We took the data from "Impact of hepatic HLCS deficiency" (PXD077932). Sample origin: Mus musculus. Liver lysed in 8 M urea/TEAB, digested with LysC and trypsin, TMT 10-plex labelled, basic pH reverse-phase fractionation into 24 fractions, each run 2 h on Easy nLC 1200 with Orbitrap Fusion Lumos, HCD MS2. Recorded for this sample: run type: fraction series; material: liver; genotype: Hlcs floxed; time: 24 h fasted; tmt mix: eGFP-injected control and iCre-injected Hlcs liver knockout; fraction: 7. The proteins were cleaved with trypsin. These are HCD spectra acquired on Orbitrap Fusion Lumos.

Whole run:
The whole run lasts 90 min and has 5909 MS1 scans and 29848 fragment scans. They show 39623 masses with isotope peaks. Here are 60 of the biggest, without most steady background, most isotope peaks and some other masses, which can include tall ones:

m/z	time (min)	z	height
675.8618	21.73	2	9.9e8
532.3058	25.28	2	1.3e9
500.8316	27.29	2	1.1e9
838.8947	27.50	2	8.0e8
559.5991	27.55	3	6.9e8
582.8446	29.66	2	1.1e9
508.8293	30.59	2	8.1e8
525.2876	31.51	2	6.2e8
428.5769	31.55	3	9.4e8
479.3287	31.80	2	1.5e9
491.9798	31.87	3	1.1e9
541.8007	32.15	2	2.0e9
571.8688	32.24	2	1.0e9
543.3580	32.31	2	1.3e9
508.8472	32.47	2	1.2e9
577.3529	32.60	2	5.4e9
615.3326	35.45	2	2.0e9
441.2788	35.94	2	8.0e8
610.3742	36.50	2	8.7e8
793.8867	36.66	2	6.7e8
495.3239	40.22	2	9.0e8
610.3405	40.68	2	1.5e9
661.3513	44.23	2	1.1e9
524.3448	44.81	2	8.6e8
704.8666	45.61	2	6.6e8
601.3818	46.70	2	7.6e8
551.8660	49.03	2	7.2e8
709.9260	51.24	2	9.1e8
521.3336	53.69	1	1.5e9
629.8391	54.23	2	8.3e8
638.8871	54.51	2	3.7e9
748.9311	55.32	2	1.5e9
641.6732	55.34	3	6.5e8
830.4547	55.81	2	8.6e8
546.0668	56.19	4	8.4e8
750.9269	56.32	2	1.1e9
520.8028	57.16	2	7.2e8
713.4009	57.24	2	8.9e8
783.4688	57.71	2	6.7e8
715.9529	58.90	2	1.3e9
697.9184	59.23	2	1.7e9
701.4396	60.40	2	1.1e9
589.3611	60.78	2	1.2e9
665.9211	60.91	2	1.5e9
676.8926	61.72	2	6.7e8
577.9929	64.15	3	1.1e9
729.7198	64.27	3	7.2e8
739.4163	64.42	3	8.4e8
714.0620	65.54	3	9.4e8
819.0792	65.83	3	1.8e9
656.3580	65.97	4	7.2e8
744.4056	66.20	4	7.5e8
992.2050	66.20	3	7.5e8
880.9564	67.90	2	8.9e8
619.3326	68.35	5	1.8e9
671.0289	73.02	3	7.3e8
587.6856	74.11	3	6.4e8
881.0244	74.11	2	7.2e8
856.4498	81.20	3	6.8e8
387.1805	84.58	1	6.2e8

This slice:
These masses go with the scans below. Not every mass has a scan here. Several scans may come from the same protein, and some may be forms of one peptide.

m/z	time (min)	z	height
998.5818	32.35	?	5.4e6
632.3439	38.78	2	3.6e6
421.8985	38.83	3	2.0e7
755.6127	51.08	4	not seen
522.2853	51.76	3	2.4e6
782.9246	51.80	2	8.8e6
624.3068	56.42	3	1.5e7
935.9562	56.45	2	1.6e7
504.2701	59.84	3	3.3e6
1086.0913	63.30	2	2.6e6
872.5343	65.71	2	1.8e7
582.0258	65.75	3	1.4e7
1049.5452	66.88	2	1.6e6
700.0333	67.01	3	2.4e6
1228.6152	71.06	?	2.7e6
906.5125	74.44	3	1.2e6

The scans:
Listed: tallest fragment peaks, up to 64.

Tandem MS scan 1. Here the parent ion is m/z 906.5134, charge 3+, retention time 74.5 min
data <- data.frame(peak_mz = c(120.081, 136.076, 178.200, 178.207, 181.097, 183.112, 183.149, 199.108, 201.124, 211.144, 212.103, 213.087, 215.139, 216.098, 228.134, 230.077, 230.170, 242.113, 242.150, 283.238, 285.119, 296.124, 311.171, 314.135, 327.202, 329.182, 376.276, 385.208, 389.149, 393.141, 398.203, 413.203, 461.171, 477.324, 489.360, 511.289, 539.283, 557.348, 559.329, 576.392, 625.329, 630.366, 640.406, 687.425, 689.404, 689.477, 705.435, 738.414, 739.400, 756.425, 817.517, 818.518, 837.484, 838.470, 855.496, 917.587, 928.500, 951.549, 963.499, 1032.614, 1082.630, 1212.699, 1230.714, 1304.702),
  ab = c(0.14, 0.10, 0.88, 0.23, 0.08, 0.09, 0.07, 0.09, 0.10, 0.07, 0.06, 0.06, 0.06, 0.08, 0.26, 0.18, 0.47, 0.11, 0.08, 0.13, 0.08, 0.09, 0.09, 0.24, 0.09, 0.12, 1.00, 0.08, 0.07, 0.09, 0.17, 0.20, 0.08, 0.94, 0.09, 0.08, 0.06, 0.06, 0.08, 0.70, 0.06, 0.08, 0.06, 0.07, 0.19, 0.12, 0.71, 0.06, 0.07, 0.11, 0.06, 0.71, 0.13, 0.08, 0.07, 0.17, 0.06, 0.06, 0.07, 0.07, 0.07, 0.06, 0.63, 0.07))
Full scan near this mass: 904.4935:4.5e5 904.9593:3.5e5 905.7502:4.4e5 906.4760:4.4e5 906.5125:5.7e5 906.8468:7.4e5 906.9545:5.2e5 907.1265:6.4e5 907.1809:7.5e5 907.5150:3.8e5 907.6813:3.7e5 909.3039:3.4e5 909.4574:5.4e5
Matches:
* LNTSIQVVLLSATM(ox)PTDVLEVTK(tmt) | confident, 99%
From: Eukaryotic initiation factor 4A-II (Eif4a2, P10630)
Assignments: 376.276: y1 | 477.324: y2 | 705.435: y4 | 818.518: y5 | 576.392: y3 | 1230.714: y9 | 230.170: intact tag | 228.134: b2 | 314.135: internal-PTD | 413.203: internal-PTDV | 398.203: b4-18 | 917.587: y6 | 837.484: b8-18 | 329.182: b3 | 756.425: b7 | 201.124: internal-SI | 296.124: internal-PTD-18 | 311.171: b3-18 | 183.112: internal-SI-18 | 327.202: internal-QVV | 199.108: internal-PT | 216.098: internal-NT | 242.150: internal-IQ | 838.470: b8-17 | 511.289: b5-18 | 461.171: internal-M(ox)PTD | 181.097: internal-PT-18 | 855.496: b8 | 687.425: y4-18 | 739.400: b7-17 | 1032.614: y7 | 951.549: b9-17 | 1212.699: y9-18 | 738.414: b7-18

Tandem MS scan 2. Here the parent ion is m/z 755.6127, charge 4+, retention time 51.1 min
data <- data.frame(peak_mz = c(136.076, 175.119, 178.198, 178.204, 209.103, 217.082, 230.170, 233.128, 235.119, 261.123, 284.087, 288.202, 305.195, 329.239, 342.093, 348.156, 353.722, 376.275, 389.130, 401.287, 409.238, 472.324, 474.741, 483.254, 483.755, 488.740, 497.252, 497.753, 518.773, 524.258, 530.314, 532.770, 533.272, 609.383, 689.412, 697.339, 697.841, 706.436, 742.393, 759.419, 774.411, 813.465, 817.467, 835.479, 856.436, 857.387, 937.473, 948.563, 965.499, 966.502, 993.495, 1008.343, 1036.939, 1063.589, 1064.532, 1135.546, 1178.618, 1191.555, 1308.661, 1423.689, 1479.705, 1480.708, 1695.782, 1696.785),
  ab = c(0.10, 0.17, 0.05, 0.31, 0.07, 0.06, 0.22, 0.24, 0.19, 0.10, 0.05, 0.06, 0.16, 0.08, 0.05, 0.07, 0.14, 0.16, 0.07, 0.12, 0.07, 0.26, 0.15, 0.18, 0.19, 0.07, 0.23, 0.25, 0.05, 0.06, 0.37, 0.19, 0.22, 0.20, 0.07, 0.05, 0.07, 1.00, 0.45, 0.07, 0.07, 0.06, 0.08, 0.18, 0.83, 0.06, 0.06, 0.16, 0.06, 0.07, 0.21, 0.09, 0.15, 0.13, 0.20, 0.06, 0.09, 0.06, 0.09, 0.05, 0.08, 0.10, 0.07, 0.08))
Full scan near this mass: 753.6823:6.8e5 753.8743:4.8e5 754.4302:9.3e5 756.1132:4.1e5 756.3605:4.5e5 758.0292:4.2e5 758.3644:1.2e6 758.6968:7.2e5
Matches:
* (tmt)-VSNPDNHAPYSEGDEDDLEPHAIIR | confident, 99%
From: Mitogen-activated protein kinase kinase kinase kinase 5 (Map4k5, Q8BPM2)
Assignments: 706.436: y6 | 856.436: b6 | 742.393: b5 | 530.314: b3 | 472.324: y4 | 497.753: b7(2+)+i | 233.128: internal-PY-28 | 497.252: b7(2+) | 230.170: intact tag | 533.272: b8(2+)+i | 993.495: b7 | 1064.532: b8 | 609.383: y5 | 235.119: internal-PH | 532.770: b8(2+) | 835.479: y7 | 175.119: y1 | 305.195: y5(2+) | 948.563: y8 | 353.722: y6(2+) | 1063.589: y9 | 401.287: y3 | 261.123: internal-PY | 1480.708: y13+i | 136.076: imm. Y | 1178.618: y10 | 329.239: b1 | 1696.785: y15+i | 1479.705: y13 | 817.467: y7-18 | 348.156: internal-PYS | 1695.782: y15 | 209.103: internal-HA | 488.740: b7-17(2+) | 409.238: y7-18(2+) | 697.841: b11-18(2+)+i | 389.130: internal-SEGD | 689.412: y6-17 | 217.082: internal-SE | 288.202: y2 | 965.499: a7 | 524.258: b8-17(2+) | 697.339: b11-18(2+)

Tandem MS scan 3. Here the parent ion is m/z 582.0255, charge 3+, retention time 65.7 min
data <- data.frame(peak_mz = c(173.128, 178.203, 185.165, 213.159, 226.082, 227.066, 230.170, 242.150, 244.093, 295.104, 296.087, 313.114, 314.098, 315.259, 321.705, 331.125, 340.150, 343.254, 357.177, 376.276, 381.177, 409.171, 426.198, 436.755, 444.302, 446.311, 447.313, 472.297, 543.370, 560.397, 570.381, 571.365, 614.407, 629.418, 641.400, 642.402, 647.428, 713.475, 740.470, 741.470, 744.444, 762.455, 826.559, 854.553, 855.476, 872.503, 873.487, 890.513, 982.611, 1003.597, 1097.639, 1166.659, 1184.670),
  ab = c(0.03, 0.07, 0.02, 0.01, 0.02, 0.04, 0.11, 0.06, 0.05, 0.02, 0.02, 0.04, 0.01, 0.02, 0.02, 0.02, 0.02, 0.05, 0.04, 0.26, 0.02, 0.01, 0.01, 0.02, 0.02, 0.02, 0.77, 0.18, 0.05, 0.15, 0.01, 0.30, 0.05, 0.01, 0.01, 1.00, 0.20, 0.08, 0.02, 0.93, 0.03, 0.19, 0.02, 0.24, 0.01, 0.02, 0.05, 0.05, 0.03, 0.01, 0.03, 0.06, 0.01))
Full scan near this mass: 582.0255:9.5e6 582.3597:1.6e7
Matches:
* (tmt)-LEVAVLQDSIAK(tmt) | confident, 99%
From: Proline dehydrogenase 1, mitochondrial (Prodh, Q9WU79)
Assignments: 642.402: b4 | 741.470: b5 | 447.313: y2 | 571.365: b3 | 376.276: y1 | 854.553: b6 | 647.428: y4 | 762.455: y5 | 472.297: b2 | 560.397: y3 | 230.170: intact tag | 713.475: a5 | 242.150: internal-LQ | 1166.659: b9-18 | 343.254: b1 | 244.093: internal-QD | 543.370: a3 | 890.513: y6 | 873.487: y6-17 | 614.407: a4 | 313.114: internal-QDS-18 | 357.177: internal-LQD | 1097.639: b8 | 744.444: y5-18 | 982.611: b7 | 444.302: a2 | 436.755: y6-18(2+) | 872.503: y6-18 | 826.559: a6 | 315.259: a1 | 185.165: internal-VL-28 | 331.125: internal-QDS | 629.418: y4-18 | 1184.670: b9 | 213.159: internal-VL | 1003.597: y7

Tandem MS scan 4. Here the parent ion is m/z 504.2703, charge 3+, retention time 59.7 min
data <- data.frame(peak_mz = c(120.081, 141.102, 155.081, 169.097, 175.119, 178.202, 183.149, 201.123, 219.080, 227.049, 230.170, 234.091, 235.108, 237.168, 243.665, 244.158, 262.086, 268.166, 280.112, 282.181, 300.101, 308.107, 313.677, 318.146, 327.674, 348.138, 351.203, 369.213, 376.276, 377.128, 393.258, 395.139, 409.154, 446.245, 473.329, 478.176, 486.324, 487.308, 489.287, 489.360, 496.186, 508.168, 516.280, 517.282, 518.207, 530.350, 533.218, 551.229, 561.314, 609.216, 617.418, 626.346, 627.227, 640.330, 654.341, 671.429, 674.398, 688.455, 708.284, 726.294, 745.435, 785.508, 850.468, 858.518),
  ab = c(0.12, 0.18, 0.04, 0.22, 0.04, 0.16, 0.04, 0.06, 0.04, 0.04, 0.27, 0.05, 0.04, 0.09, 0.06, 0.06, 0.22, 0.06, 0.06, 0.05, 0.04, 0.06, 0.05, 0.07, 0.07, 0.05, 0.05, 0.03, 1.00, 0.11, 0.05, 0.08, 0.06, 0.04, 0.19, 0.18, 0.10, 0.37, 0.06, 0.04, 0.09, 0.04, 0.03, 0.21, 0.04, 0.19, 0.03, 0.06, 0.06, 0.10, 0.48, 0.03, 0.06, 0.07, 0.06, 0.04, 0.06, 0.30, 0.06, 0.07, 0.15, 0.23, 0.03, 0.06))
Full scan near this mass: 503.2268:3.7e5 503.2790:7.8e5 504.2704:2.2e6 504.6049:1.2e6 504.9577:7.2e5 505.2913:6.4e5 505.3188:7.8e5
Matches:
* TC(cam)FSMVPALQK(tmt) | confident, 99%
From: Isochorismatase domain-containing protein 2A (Isoc2a, P85094)
Assignments: 376.276: y1 | 617.418: y3 | 487.308: y2-17 | 688.455: y4 | 230.170: intact tag | 785.508: y5 | 262.086: b2 | 169.097: internal-PA | 478.176: b4-18 | 141.102: internal-PA-28 | 120.081: imm. F | 377.128: internal-C(cam)FS-18 | 486.324: y2-18 | 609.216: b5-18 | 496.186: b4 | 395.139: internal-C(cam)FS | 318.146: internal-SMV | 726.294: b6 | 308.107: internal-C(cam)F | 627.227: b5 | 708.284: b6-18 | 409.154: b3 | 280.112: internal-C(cam)F-28 | 268.166: internal-VPA | 244.158: y2-17(2+) | 393.258: y5(2+) | 234.091: a2 | 282.181: internal-PAL | 235.108: internal-FS | 671.429: y4-17 | 219.080: internal-SM

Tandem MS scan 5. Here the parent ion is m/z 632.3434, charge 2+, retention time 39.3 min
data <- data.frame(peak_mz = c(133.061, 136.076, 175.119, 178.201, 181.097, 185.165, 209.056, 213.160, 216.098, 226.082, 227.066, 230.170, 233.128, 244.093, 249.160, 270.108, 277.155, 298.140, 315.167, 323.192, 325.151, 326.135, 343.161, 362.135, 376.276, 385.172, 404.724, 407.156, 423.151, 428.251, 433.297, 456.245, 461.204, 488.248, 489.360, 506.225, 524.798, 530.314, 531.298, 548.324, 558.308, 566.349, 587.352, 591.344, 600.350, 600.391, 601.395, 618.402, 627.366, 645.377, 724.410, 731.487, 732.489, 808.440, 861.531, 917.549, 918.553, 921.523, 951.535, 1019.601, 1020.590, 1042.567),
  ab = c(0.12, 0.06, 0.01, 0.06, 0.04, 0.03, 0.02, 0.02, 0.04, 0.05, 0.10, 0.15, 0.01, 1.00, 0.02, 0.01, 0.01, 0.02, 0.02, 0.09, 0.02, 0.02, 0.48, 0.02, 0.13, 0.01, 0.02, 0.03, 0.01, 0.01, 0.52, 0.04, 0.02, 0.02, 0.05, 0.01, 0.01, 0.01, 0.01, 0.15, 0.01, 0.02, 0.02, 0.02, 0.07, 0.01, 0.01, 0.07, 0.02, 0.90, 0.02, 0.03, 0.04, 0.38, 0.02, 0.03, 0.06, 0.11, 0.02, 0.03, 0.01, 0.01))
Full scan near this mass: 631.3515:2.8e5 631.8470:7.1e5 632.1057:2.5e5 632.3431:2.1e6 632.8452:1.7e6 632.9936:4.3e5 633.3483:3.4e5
Matches:
* DQVIYPDGK(tmt) | confident, 99%
From: ATP-binding cassette sub-family D member 3 (Abcd3, P55096)
Assignments: 244.093: b2 | 645.377: y4 | 433.297: y2 | 343.161: b3 | 808.440: y5 | 548.324: y3 | 230.170: intact tag | 376.276: y1 | 921.523: y6 | 227.066: b2-17 | 323.192: y4(2+) | 136.076: imm. Y | 226.082: b2-18 | 456.245: b4 | 216.098: a2 | 185.165: internal-VI-28 | 326.135: b3-17 | 213.160: internal-VI | 627.366: y4-18 | 249.160: internal-IY-28 | 325.151: b3-18 | 315.167: a3 | 404.724: y5(2+) | 531.298: y3-17 | 1020.590: y7 | 428.251: a4 | 277.155: internal-IY | 530.314: y3-18 | 270.108: internal-PDG

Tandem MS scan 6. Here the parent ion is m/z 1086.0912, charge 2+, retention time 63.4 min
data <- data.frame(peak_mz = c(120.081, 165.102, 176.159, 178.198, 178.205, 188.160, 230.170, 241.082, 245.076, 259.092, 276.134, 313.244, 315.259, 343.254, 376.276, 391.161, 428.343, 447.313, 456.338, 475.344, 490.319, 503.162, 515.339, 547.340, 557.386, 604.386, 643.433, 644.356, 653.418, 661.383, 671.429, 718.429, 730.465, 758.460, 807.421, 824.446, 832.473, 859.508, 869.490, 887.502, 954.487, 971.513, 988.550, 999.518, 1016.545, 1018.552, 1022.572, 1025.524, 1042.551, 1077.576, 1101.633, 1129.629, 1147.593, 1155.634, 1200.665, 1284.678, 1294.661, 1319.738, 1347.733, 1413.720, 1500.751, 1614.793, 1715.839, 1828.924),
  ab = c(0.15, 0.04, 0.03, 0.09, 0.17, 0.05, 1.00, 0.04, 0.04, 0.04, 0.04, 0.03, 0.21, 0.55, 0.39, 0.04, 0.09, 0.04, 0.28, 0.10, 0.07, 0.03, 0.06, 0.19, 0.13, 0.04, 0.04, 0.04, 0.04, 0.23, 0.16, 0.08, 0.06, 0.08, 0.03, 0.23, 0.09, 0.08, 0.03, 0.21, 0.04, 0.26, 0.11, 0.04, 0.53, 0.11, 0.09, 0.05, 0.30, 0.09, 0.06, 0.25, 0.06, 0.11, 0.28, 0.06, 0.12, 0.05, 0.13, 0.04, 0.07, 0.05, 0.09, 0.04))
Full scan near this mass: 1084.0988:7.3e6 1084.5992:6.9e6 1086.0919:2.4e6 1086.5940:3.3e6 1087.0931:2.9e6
Matches:
* (tmt)-LITNSEEIAFYNGNK(tmt) | confident, 99%
From: ATP-binding cassette sub-family D member 3 (Abcd3, P55096)
Assignments: 230.170: intact tag | 343.254: b1 | 1016.545: b7 | 376.276: y1 | 1042.551: y7 | 1200.665: b9 | 456.338: b2 | 971.513: y6 | 1129.629: b8 | 661.383: y4 | 824.446: y5 | 887.502: b6 | 315.259: a1 | 547.340: y3 | 671.429: b4 | 120.081: imm. F | 557.386: b3 | 1347.733: b10 | 988.550: a7 | 1155.634: y8 | 1077.576: p-17(2+) | 428.343: a2 | 1715.839: y13 | 859.508: a6 | 758.460: b5 | 490.319: y2 | 1500.751: y11 | 1284.678: y9 | 1101.633: a8 | 730.465: a5 | 1319.738: a10 | 1614.793: y12 | 1025.524: y7-17 | 241.082: internal-EE-18 | 954.487: y6-17 | 1413.720: y10 | 259.092: internal-EE | 999.518: b7-17 | 644.356: y4-17 | 1828.924: y14 | 643.433: a4 | 653.418: b4-18 | 869.490: b6-18 | 807.421: y5-17

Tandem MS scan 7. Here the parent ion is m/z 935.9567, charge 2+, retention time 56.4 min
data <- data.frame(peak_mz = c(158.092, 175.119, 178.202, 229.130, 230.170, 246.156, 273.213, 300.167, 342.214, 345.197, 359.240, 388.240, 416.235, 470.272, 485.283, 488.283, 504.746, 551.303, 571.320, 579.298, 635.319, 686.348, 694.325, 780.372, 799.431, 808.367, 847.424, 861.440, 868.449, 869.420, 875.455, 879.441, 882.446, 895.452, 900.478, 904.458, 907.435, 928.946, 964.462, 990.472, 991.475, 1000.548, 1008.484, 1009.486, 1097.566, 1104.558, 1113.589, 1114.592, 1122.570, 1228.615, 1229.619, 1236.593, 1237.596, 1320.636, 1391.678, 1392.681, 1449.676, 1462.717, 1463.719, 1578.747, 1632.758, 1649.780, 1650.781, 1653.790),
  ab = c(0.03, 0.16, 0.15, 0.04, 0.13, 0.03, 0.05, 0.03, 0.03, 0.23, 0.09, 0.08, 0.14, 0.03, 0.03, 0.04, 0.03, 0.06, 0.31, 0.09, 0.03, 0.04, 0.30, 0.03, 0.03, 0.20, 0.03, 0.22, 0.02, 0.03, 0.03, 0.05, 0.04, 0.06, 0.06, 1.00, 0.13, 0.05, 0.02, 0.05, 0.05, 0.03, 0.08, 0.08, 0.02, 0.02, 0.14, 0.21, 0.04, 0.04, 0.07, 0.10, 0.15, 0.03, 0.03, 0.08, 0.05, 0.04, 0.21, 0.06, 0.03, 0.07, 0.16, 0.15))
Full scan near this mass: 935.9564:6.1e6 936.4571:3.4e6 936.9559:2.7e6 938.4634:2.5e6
Matches:
* (tmt)-DAYDNVTLDM(ox)ELAR | confident, 99%
From: Proline dehydrogenase 1, mitochondrial (Prodh, Q9WU79)
Assignments: 571.320: y5-64 | 694.325: b4 | 345.197: b1 | 808.367: b5 | 175.119: y1 | 1113.589: y10-64 | 416.235: b2 | 907.435: b6 | 230.170: intact tag | 1236.593: b9 | 579.298: b3 | 359.240: y3 | 388.240: a2 | 1009.486: b7+i | 1008.484: b7 | 551.303: a3 | 900.478: y8-64 | 879.441: a6 | 991.475: b7-18+i | 990.472: b7-18 | 686.348: y6-64 | 1228.615: y11-64 | 1462.717: y13-64 | 488.283: y4 | 229.130: y2-17 | 635.319: y5 | 158.092: y1-17 | 780.372: a5 | 342.214: y3-17 | 246.156: y2 | 1391.678: y12-64 | 799.431: y7-64 | 470.272: y4-18

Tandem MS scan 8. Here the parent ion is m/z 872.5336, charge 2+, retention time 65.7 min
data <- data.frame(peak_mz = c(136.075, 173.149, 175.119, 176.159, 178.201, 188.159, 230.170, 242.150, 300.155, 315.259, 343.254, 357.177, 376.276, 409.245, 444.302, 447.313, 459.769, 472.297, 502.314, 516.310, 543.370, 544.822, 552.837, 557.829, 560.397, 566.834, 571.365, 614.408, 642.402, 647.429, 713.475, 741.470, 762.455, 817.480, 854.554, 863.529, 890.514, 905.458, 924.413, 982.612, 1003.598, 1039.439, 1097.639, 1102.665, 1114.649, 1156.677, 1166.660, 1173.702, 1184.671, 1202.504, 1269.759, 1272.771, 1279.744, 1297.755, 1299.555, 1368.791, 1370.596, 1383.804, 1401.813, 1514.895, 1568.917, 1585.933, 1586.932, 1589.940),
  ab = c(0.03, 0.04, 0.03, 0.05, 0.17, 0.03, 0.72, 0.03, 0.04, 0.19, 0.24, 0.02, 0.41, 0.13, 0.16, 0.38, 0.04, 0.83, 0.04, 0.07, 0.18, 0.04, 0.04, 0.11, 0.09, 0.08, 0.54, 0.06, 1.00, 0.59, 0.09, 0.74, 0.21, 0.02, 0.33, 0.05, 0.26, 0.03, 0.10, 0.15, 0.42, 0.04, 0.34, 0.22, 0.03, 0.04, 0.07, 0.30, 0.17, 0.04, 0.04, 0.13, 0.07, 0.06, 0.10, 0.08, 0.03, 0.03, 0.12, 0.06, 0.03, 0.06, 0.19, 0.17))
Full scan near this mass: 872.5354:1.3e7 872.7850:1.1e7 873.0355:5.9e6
The same neutral mass as scan 3, in a different charge state and at about the same time. The peaks in common include scan 3's b9, y1, y2, y3, y4, y5, y6 and y7.
Matches:
* (tmt)-LEVAVLQDSIAK(tmt) | confident, 99%
From: Proline dehydrogenase 1, mitochondrial (Prodh, Q9WU79)
Assignments: 642.402: b4 | 472.297: b2 | 741.470: b5 | 230.170: intact tag | 647.429: y4 | 571.365: b3 | 1003.598: y7 | 376.276: y1 | 447.313: y2 | 1097.639: b8 | 854.554: b6 | 1173.702: y9 | 890.514: y6 | 343.254: b1 | 1102.665: y8 | 762.455: y5 | 315.259: a1 | 543.370: a3 | 1184.671: b9 | 444.302: a2 | 982.612: b7 | 1272.771: y10 | 1401.813: y11 | 560.397: y3 | 713.475: a5 | 1368.791: b11 | 1279.744: b10-18 | 1166.660: b9-18 | 614.408: a4 | 1297.755: b10 | 863.529: p-18(2+) | 300.155: internal-EVA | 1156.677: y9-17 | 1269.759: a10 | 1383.804: y11-18 | 242.150: internal-LQ | 357.177: internal-LQD

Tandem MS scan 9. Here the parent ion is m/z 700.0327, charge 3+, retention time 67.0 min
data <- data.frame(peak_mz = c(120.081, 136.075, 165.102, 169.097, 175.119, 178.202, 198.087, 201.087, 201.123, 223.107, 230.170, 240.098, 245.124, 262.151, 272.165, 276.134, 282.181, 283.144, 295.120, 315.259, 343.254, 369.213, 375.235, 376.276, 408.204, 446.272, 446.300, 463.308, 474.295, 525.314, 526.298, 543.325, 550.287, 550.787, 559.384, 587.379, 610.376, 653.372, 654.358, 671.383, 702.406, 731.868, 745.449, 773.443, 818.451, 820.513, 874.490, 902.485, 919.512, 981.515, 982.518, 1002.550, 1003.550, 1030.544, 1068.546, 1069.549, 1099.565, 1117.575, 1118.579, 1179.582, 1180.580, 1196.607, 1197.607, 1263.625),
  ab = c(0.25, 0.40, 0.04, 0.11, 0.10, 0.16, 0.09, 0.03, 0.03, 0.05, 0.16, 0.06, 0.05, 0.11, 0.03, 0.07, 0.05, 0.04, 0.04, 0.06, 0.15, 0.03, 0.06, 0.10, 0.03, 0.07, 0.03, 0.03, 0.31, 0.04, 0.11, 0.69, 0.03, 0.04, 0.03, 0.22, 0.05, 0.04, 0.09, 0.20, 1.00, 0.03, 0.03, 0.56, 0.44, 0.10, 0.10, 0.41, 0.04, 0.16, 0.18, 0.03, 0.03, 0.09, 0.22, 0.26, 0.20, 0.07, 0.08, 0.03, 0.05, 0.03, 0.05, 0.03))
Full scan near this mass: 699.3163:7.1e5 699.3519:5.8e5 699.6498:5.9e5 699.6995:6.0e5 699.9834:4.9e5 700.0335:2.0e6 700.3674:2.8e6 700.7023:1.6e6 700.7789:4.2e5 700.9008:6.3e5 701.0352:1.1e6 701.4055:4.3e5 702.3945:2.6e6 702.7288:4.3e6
Matches:
* (tmt)-LMIDAEQSYFQPAISR | confident, 99%
From: Proline dehydrogenase 1, mitochondrial (Prodh, Q9WU79)
Assignments: 702.406: b4 | 543.325: y5 | 773.443: b5 | 818.451: y7 | 902.485: b6 | 136.075: imm. Y | 474.295: b2 | 1069.549: y9+i | 120.081: imm. F | 587.379: b3 | 1068.546: y9 | 1099.565: b8-18 | 671.383: y6 | 982.518: y8+i | 981.515: y8 | 230.170: intact tag | 343.254: b1 | 262.151: y2 | 169.097: internal-PA | 526.298: y5-17 | 175.119: y1 | 874.490: a6 | 1030.544: b7 | 654.358: y6-17 | 1118.579: b8+i | 446.272: y4 | 1117.575: b8 | 276.134: internal-FQ | 315.259: a1 | 375.235: y3 | 282.181: internal-PAI | 245.124: y2-17 | 1197.607: y10+i | 653.372: y6-18 | 525.314: y5-18 | 1196.607: y10 | 559.384: a3 | 201.087: internal-AE | 369.213: internal-PAIS | 446.300: a2 | 1179.582: y10-17 | 745.449: a5 | 1003.550: a7+i | 272.165: y5(2+) | 201.123: internal-IS | 1002.550: a7

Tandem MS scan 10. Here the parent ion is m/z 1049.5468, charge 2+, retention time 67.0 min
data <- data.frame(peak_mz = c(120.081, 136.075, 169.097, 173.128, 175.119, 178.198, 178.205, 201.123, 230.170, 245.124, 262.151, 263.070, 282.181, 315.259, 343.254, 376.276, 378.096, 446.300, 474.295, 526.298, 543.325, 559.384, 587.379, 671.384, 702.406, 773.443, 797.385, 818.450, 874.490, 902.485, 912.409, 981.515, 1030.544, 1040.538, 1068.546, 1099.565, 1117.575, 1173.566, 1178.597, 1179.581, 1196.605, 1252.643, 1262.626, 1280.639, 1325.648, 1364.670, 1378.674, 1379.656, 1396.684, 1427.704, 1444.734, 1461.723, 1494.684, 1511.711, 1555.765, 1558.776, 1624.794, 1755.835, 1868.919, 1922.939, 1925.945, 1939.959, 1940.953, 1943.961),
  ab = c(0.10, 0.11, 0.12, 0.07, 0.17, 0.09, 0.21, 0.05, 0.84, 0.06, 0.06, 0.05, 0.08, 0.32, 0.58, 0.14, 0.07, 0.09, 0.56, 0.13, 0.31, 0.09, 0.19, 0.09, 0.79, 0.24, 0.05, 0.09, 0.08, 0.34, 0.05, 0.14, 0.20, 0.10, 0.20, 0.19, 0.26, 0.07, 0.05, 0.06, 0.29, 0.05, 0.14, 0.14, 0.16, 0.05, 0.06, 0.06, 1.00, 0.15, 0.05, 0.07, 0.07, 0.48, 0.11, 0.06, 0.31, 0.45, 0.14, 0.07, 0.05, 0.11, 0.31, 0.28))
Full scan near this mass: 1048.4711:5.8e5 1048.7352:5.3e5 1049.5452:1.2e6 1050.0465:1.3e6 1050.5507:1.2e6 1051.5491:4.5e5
Same neutral mass as scan 9, in a different charge state and at about the same time. The peaks in common include that scan's y1, y2, y5, y6, y7, y8, y9 and y10.
Matches:
* (tmt)-LMIDAEQSYFQPAISR | confident, 99%
From: Proline dehydrogenase 1, mitochondrial (Prodh, Q9WU79)
Assignments: 1396.684: y12 | 230.170: intact tag | 702.406: b4 | 343.254: b1 | 474.295: b2 | 1511.711: y13 | 1755.835: y15 | 902.485: b6 | 315.259: a1 | 1624.794: y14 | 543.325: y5 | 1196.605: y10 | 1117.575: b8 | 773.443: b5 | 1030.544: b7 | 1068.546: y9 | 1099.565: b8-18 | 587.379: b3 | 175.119: y1 | 1325.648: y11 | 1427.704: b10 | 1280.639: b9 | 981.515: y8 | 1262.626: b9-18 | 526.298: y5-17 | 169.097: internal-PA | 136.075: imm. Y | 1555.765: b11 | 1040.538: p-18(2+) | 120.081: imm. F | 818.450: y7 | 446.300: a2 | 559.384: a3 | 671.384: y6 | 282.181: internal-PAI | 874.490: a6 | 1494.684: y13-17 | 173.128: internal-IS-28 | 262.151: y2 | 245.124: y2-17 | 1179.581: y10-17 | 1378.674: y12-18 | 1379.656: y12-17 | 1252.643: a9 | 1178.597: y10-18 | 201.123: internal-IS

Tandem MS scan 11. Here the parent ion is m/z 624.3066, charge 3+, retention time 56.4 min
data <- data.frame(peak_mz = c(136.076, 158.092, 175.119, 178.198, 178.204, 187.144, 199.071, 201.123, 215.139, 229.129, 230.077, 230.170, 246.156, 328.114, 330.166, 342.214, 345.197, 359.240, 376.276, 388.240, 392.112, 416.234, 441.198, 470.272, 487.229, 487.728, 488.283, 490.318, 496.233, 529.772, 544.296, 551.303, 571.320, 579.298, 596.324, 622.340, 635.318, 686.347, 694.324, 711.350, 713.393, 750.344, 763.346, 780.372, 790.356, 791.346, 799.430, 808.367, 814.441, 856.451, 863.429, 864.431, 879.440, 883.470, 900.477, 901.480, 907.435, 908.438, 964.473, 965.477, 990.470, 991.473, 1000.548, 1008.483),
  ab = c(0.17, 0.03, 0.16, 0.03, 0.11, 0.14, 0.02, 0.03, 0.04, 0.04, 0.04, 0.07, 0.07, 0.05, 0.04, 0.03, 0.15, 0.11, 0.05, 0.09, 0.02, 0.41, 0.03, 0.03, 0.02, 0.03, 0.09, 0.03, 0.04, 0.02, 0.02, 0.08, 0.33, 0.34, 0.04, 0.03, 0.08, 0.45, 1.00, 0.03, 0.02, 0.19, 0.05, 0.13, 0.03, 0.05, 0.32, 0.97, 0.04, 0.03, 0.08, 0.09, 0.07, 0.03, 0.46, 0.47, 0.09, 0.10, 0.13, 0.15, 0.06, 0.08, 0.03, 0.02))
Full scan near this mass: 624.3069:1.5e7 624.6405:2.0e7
Same neutral mass as scan 7, at another charge and at about the same time. Recurring here: that scan's b5, b6, b7, y1, y2, y3, y4 and y5.
Matches:
* (tmt)-DAYDNVTLDM(ox)ELAR | confident, 99%
From: Proline dehydrogenase 1, mitochondrial (Prodh, Q9WU79)
Assignments: 694.324: b4 | 808.367: b5 | 901.480: y8-64+i | 900.477: y8-64 | 686.347: y6-64 | 416.234: b2 | 579.298: b3 | 571.320: y5-64 | 799.430: y7-64 | 750.344: y6 | 136.076: imm. Y | 175.119: y1 | 965.477: y8+i | 345.197: b1 | 187.144: internal-TL-28 | 780.372: a5 | 964.473: y8 | 359.240: y3 | 908.438: b6+i | 488.283: y4 | 388.240: a2 | 907.435: b6 | 864.431: y7+i | 551.303: a3 | 863.429: y7 | 635.318: y5 | 246.156: y2 | 230.170: intact tag | 879.440: a6 | 990.470: b7-18 | 791.346: b5-17 | 230.077: internal-DN | 229.129: y2-17 | 215.139: internal-TL | 330.166: internal-TLD | 158.092: y1-17 | 342.214: y3-17 | 470.272: y4-18 | 201.123: internal-VT | 790.356: b5-18 | 392.112: internal-DM(ox)E | 1008.483: b7

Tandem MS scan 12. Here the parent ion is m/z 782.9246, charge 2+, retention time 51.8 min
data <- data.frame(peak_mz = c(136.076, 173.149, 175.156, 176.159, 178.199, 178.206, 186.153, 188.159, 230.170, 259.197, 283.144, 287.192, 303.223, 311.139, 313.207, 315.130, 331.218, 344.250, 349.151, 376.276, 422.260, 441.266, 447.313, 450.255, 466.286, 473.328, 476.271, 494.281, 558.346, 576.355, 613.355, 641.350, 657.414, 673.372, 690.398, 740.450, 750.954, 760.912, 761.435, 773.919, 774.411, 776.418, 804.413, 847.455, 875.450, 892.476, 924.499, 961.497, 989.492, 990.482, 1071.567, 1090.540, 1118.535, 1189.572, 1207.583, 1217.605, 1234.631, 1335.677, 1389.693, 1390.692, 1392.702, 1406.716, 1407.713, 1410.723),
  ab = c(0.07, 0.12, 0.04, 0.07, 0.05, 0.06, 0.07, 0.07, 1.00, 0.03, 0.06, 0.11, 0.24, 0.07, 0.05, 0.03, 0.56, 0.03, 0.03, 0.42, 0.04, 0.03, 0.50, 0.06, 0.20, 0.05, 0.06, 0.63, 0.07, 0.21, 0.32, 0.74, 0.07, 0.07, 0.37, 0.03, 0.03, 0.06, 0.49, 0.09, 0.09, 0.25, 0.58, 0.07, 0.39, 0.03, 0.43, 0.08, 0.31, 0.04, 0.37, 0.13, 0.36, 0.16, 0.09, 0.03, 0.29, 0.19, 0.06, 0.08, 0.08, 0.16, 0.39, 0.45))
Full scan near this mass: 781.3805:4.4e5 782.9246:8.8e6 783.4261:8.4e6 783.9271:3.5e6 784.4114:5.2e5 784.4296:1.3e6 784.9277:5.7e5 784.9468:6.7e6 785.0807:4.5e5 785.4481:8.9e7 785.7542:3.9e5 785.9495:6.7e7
Matches:
* (tmt)-TYFYANEAK(tmt) | confident, 99%
From: Proline dehydrogenase 1, mitochondrial (Prodh, Q9WU79)
Assignments: 230.170: intact tag | 641.350: b3 | 494.281: b2 | 804.413: b4 | 331.218: b1 | 447.313: y2 | 761.435: y5 | 924.499: y6 | 376.276: y1 | 875.450: b5 | 690.398: y4 | 1071.567: y7 | 1118.535: b7 | 613.355: a3 | 989.492: b6 | 1234.631: y8 | 776.418: a4 | 303.223: a1 | 576.355: y3 | 466.286: a2 | 1189.572: b8 | 1090.540: a7 | 773.919: p-18(2+) | 774.411: p-17(2+) | 961.497: a6 | 847.455: a5 | 136.076: imm. Y | 311.139: internal-YF | 673.372: y4-17 | 558.346: y3-18 | 476.271: b2-18 | 283.144: internal-YF-28 | 1217.605: y8-17 | 315.130: internal-ANE | 349.151: internal-YAN

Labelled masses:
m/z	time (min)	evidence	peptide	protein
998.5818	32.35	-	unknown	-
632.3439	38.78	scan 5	DQVIYPDGK(tmt)	Abcd3
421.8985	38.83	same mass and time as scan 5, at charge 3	DQVIYPDGK(tmt)	Abcd3
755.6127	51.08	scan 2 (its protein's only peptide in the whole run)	(tmt)-VSNPDNHAPYSEGDEDDLEPHAIIR	Map4k5 (rests on one peptide)
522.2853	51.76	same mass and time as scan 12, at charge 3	(tmt)-TYFYANEAK(tmt)	Prodh
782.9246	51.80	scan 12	(tmt)-TYFYANEAK(tmt)	Prodh
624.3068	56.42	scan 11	(tmt)-DAYDNVTLDM(ox)ELAR	Prodh
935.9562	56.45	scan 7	(tmt)-DAYDNVTLDM(ox)ELAR	Prodh
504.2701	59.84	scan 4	TC(cam)FSMVPALQK(tmt)	Isoc2a
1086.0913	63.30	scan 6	(tmt)-LITNSEEIAFYNGNK(tmt)	Abcd3
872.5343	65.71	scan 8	(tmt)-LEVAVLQDSIAK(tmt)	Prodh
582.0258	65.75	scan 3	(tmt)-LEVAVLQDSIAK(tmt)	Prodh
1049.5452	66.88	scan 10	(tmt)-LMIDAEQSYFQPAISR	Prodh
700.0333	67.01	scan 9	(tmt)-LMIDAEQSYFQPAISR	Prodh
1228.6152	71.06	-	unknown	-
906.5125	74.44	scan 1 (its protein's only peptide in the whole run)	LNTSIQVVLLSATM(ox)PTDVLEVTK(tmt)	Eif4a2 (rests on one peptide)

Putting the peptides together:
- Scans 3, 7, 8, 9, 10, 11 and 12: 4 peptides of Proline dehydrogenase 1, mitochondrial (Prodh, Q9WU79). These scans cover residues 198-206, 276-287, 376-391 and 417-430 of its 599 residues.
- Scans 5 and 6: 2 peptides of ATP-binding cassette sub-family D member 3 (Abcd3, P55096). These scans cover residues 272-286 and 521-529 of its 659 residues.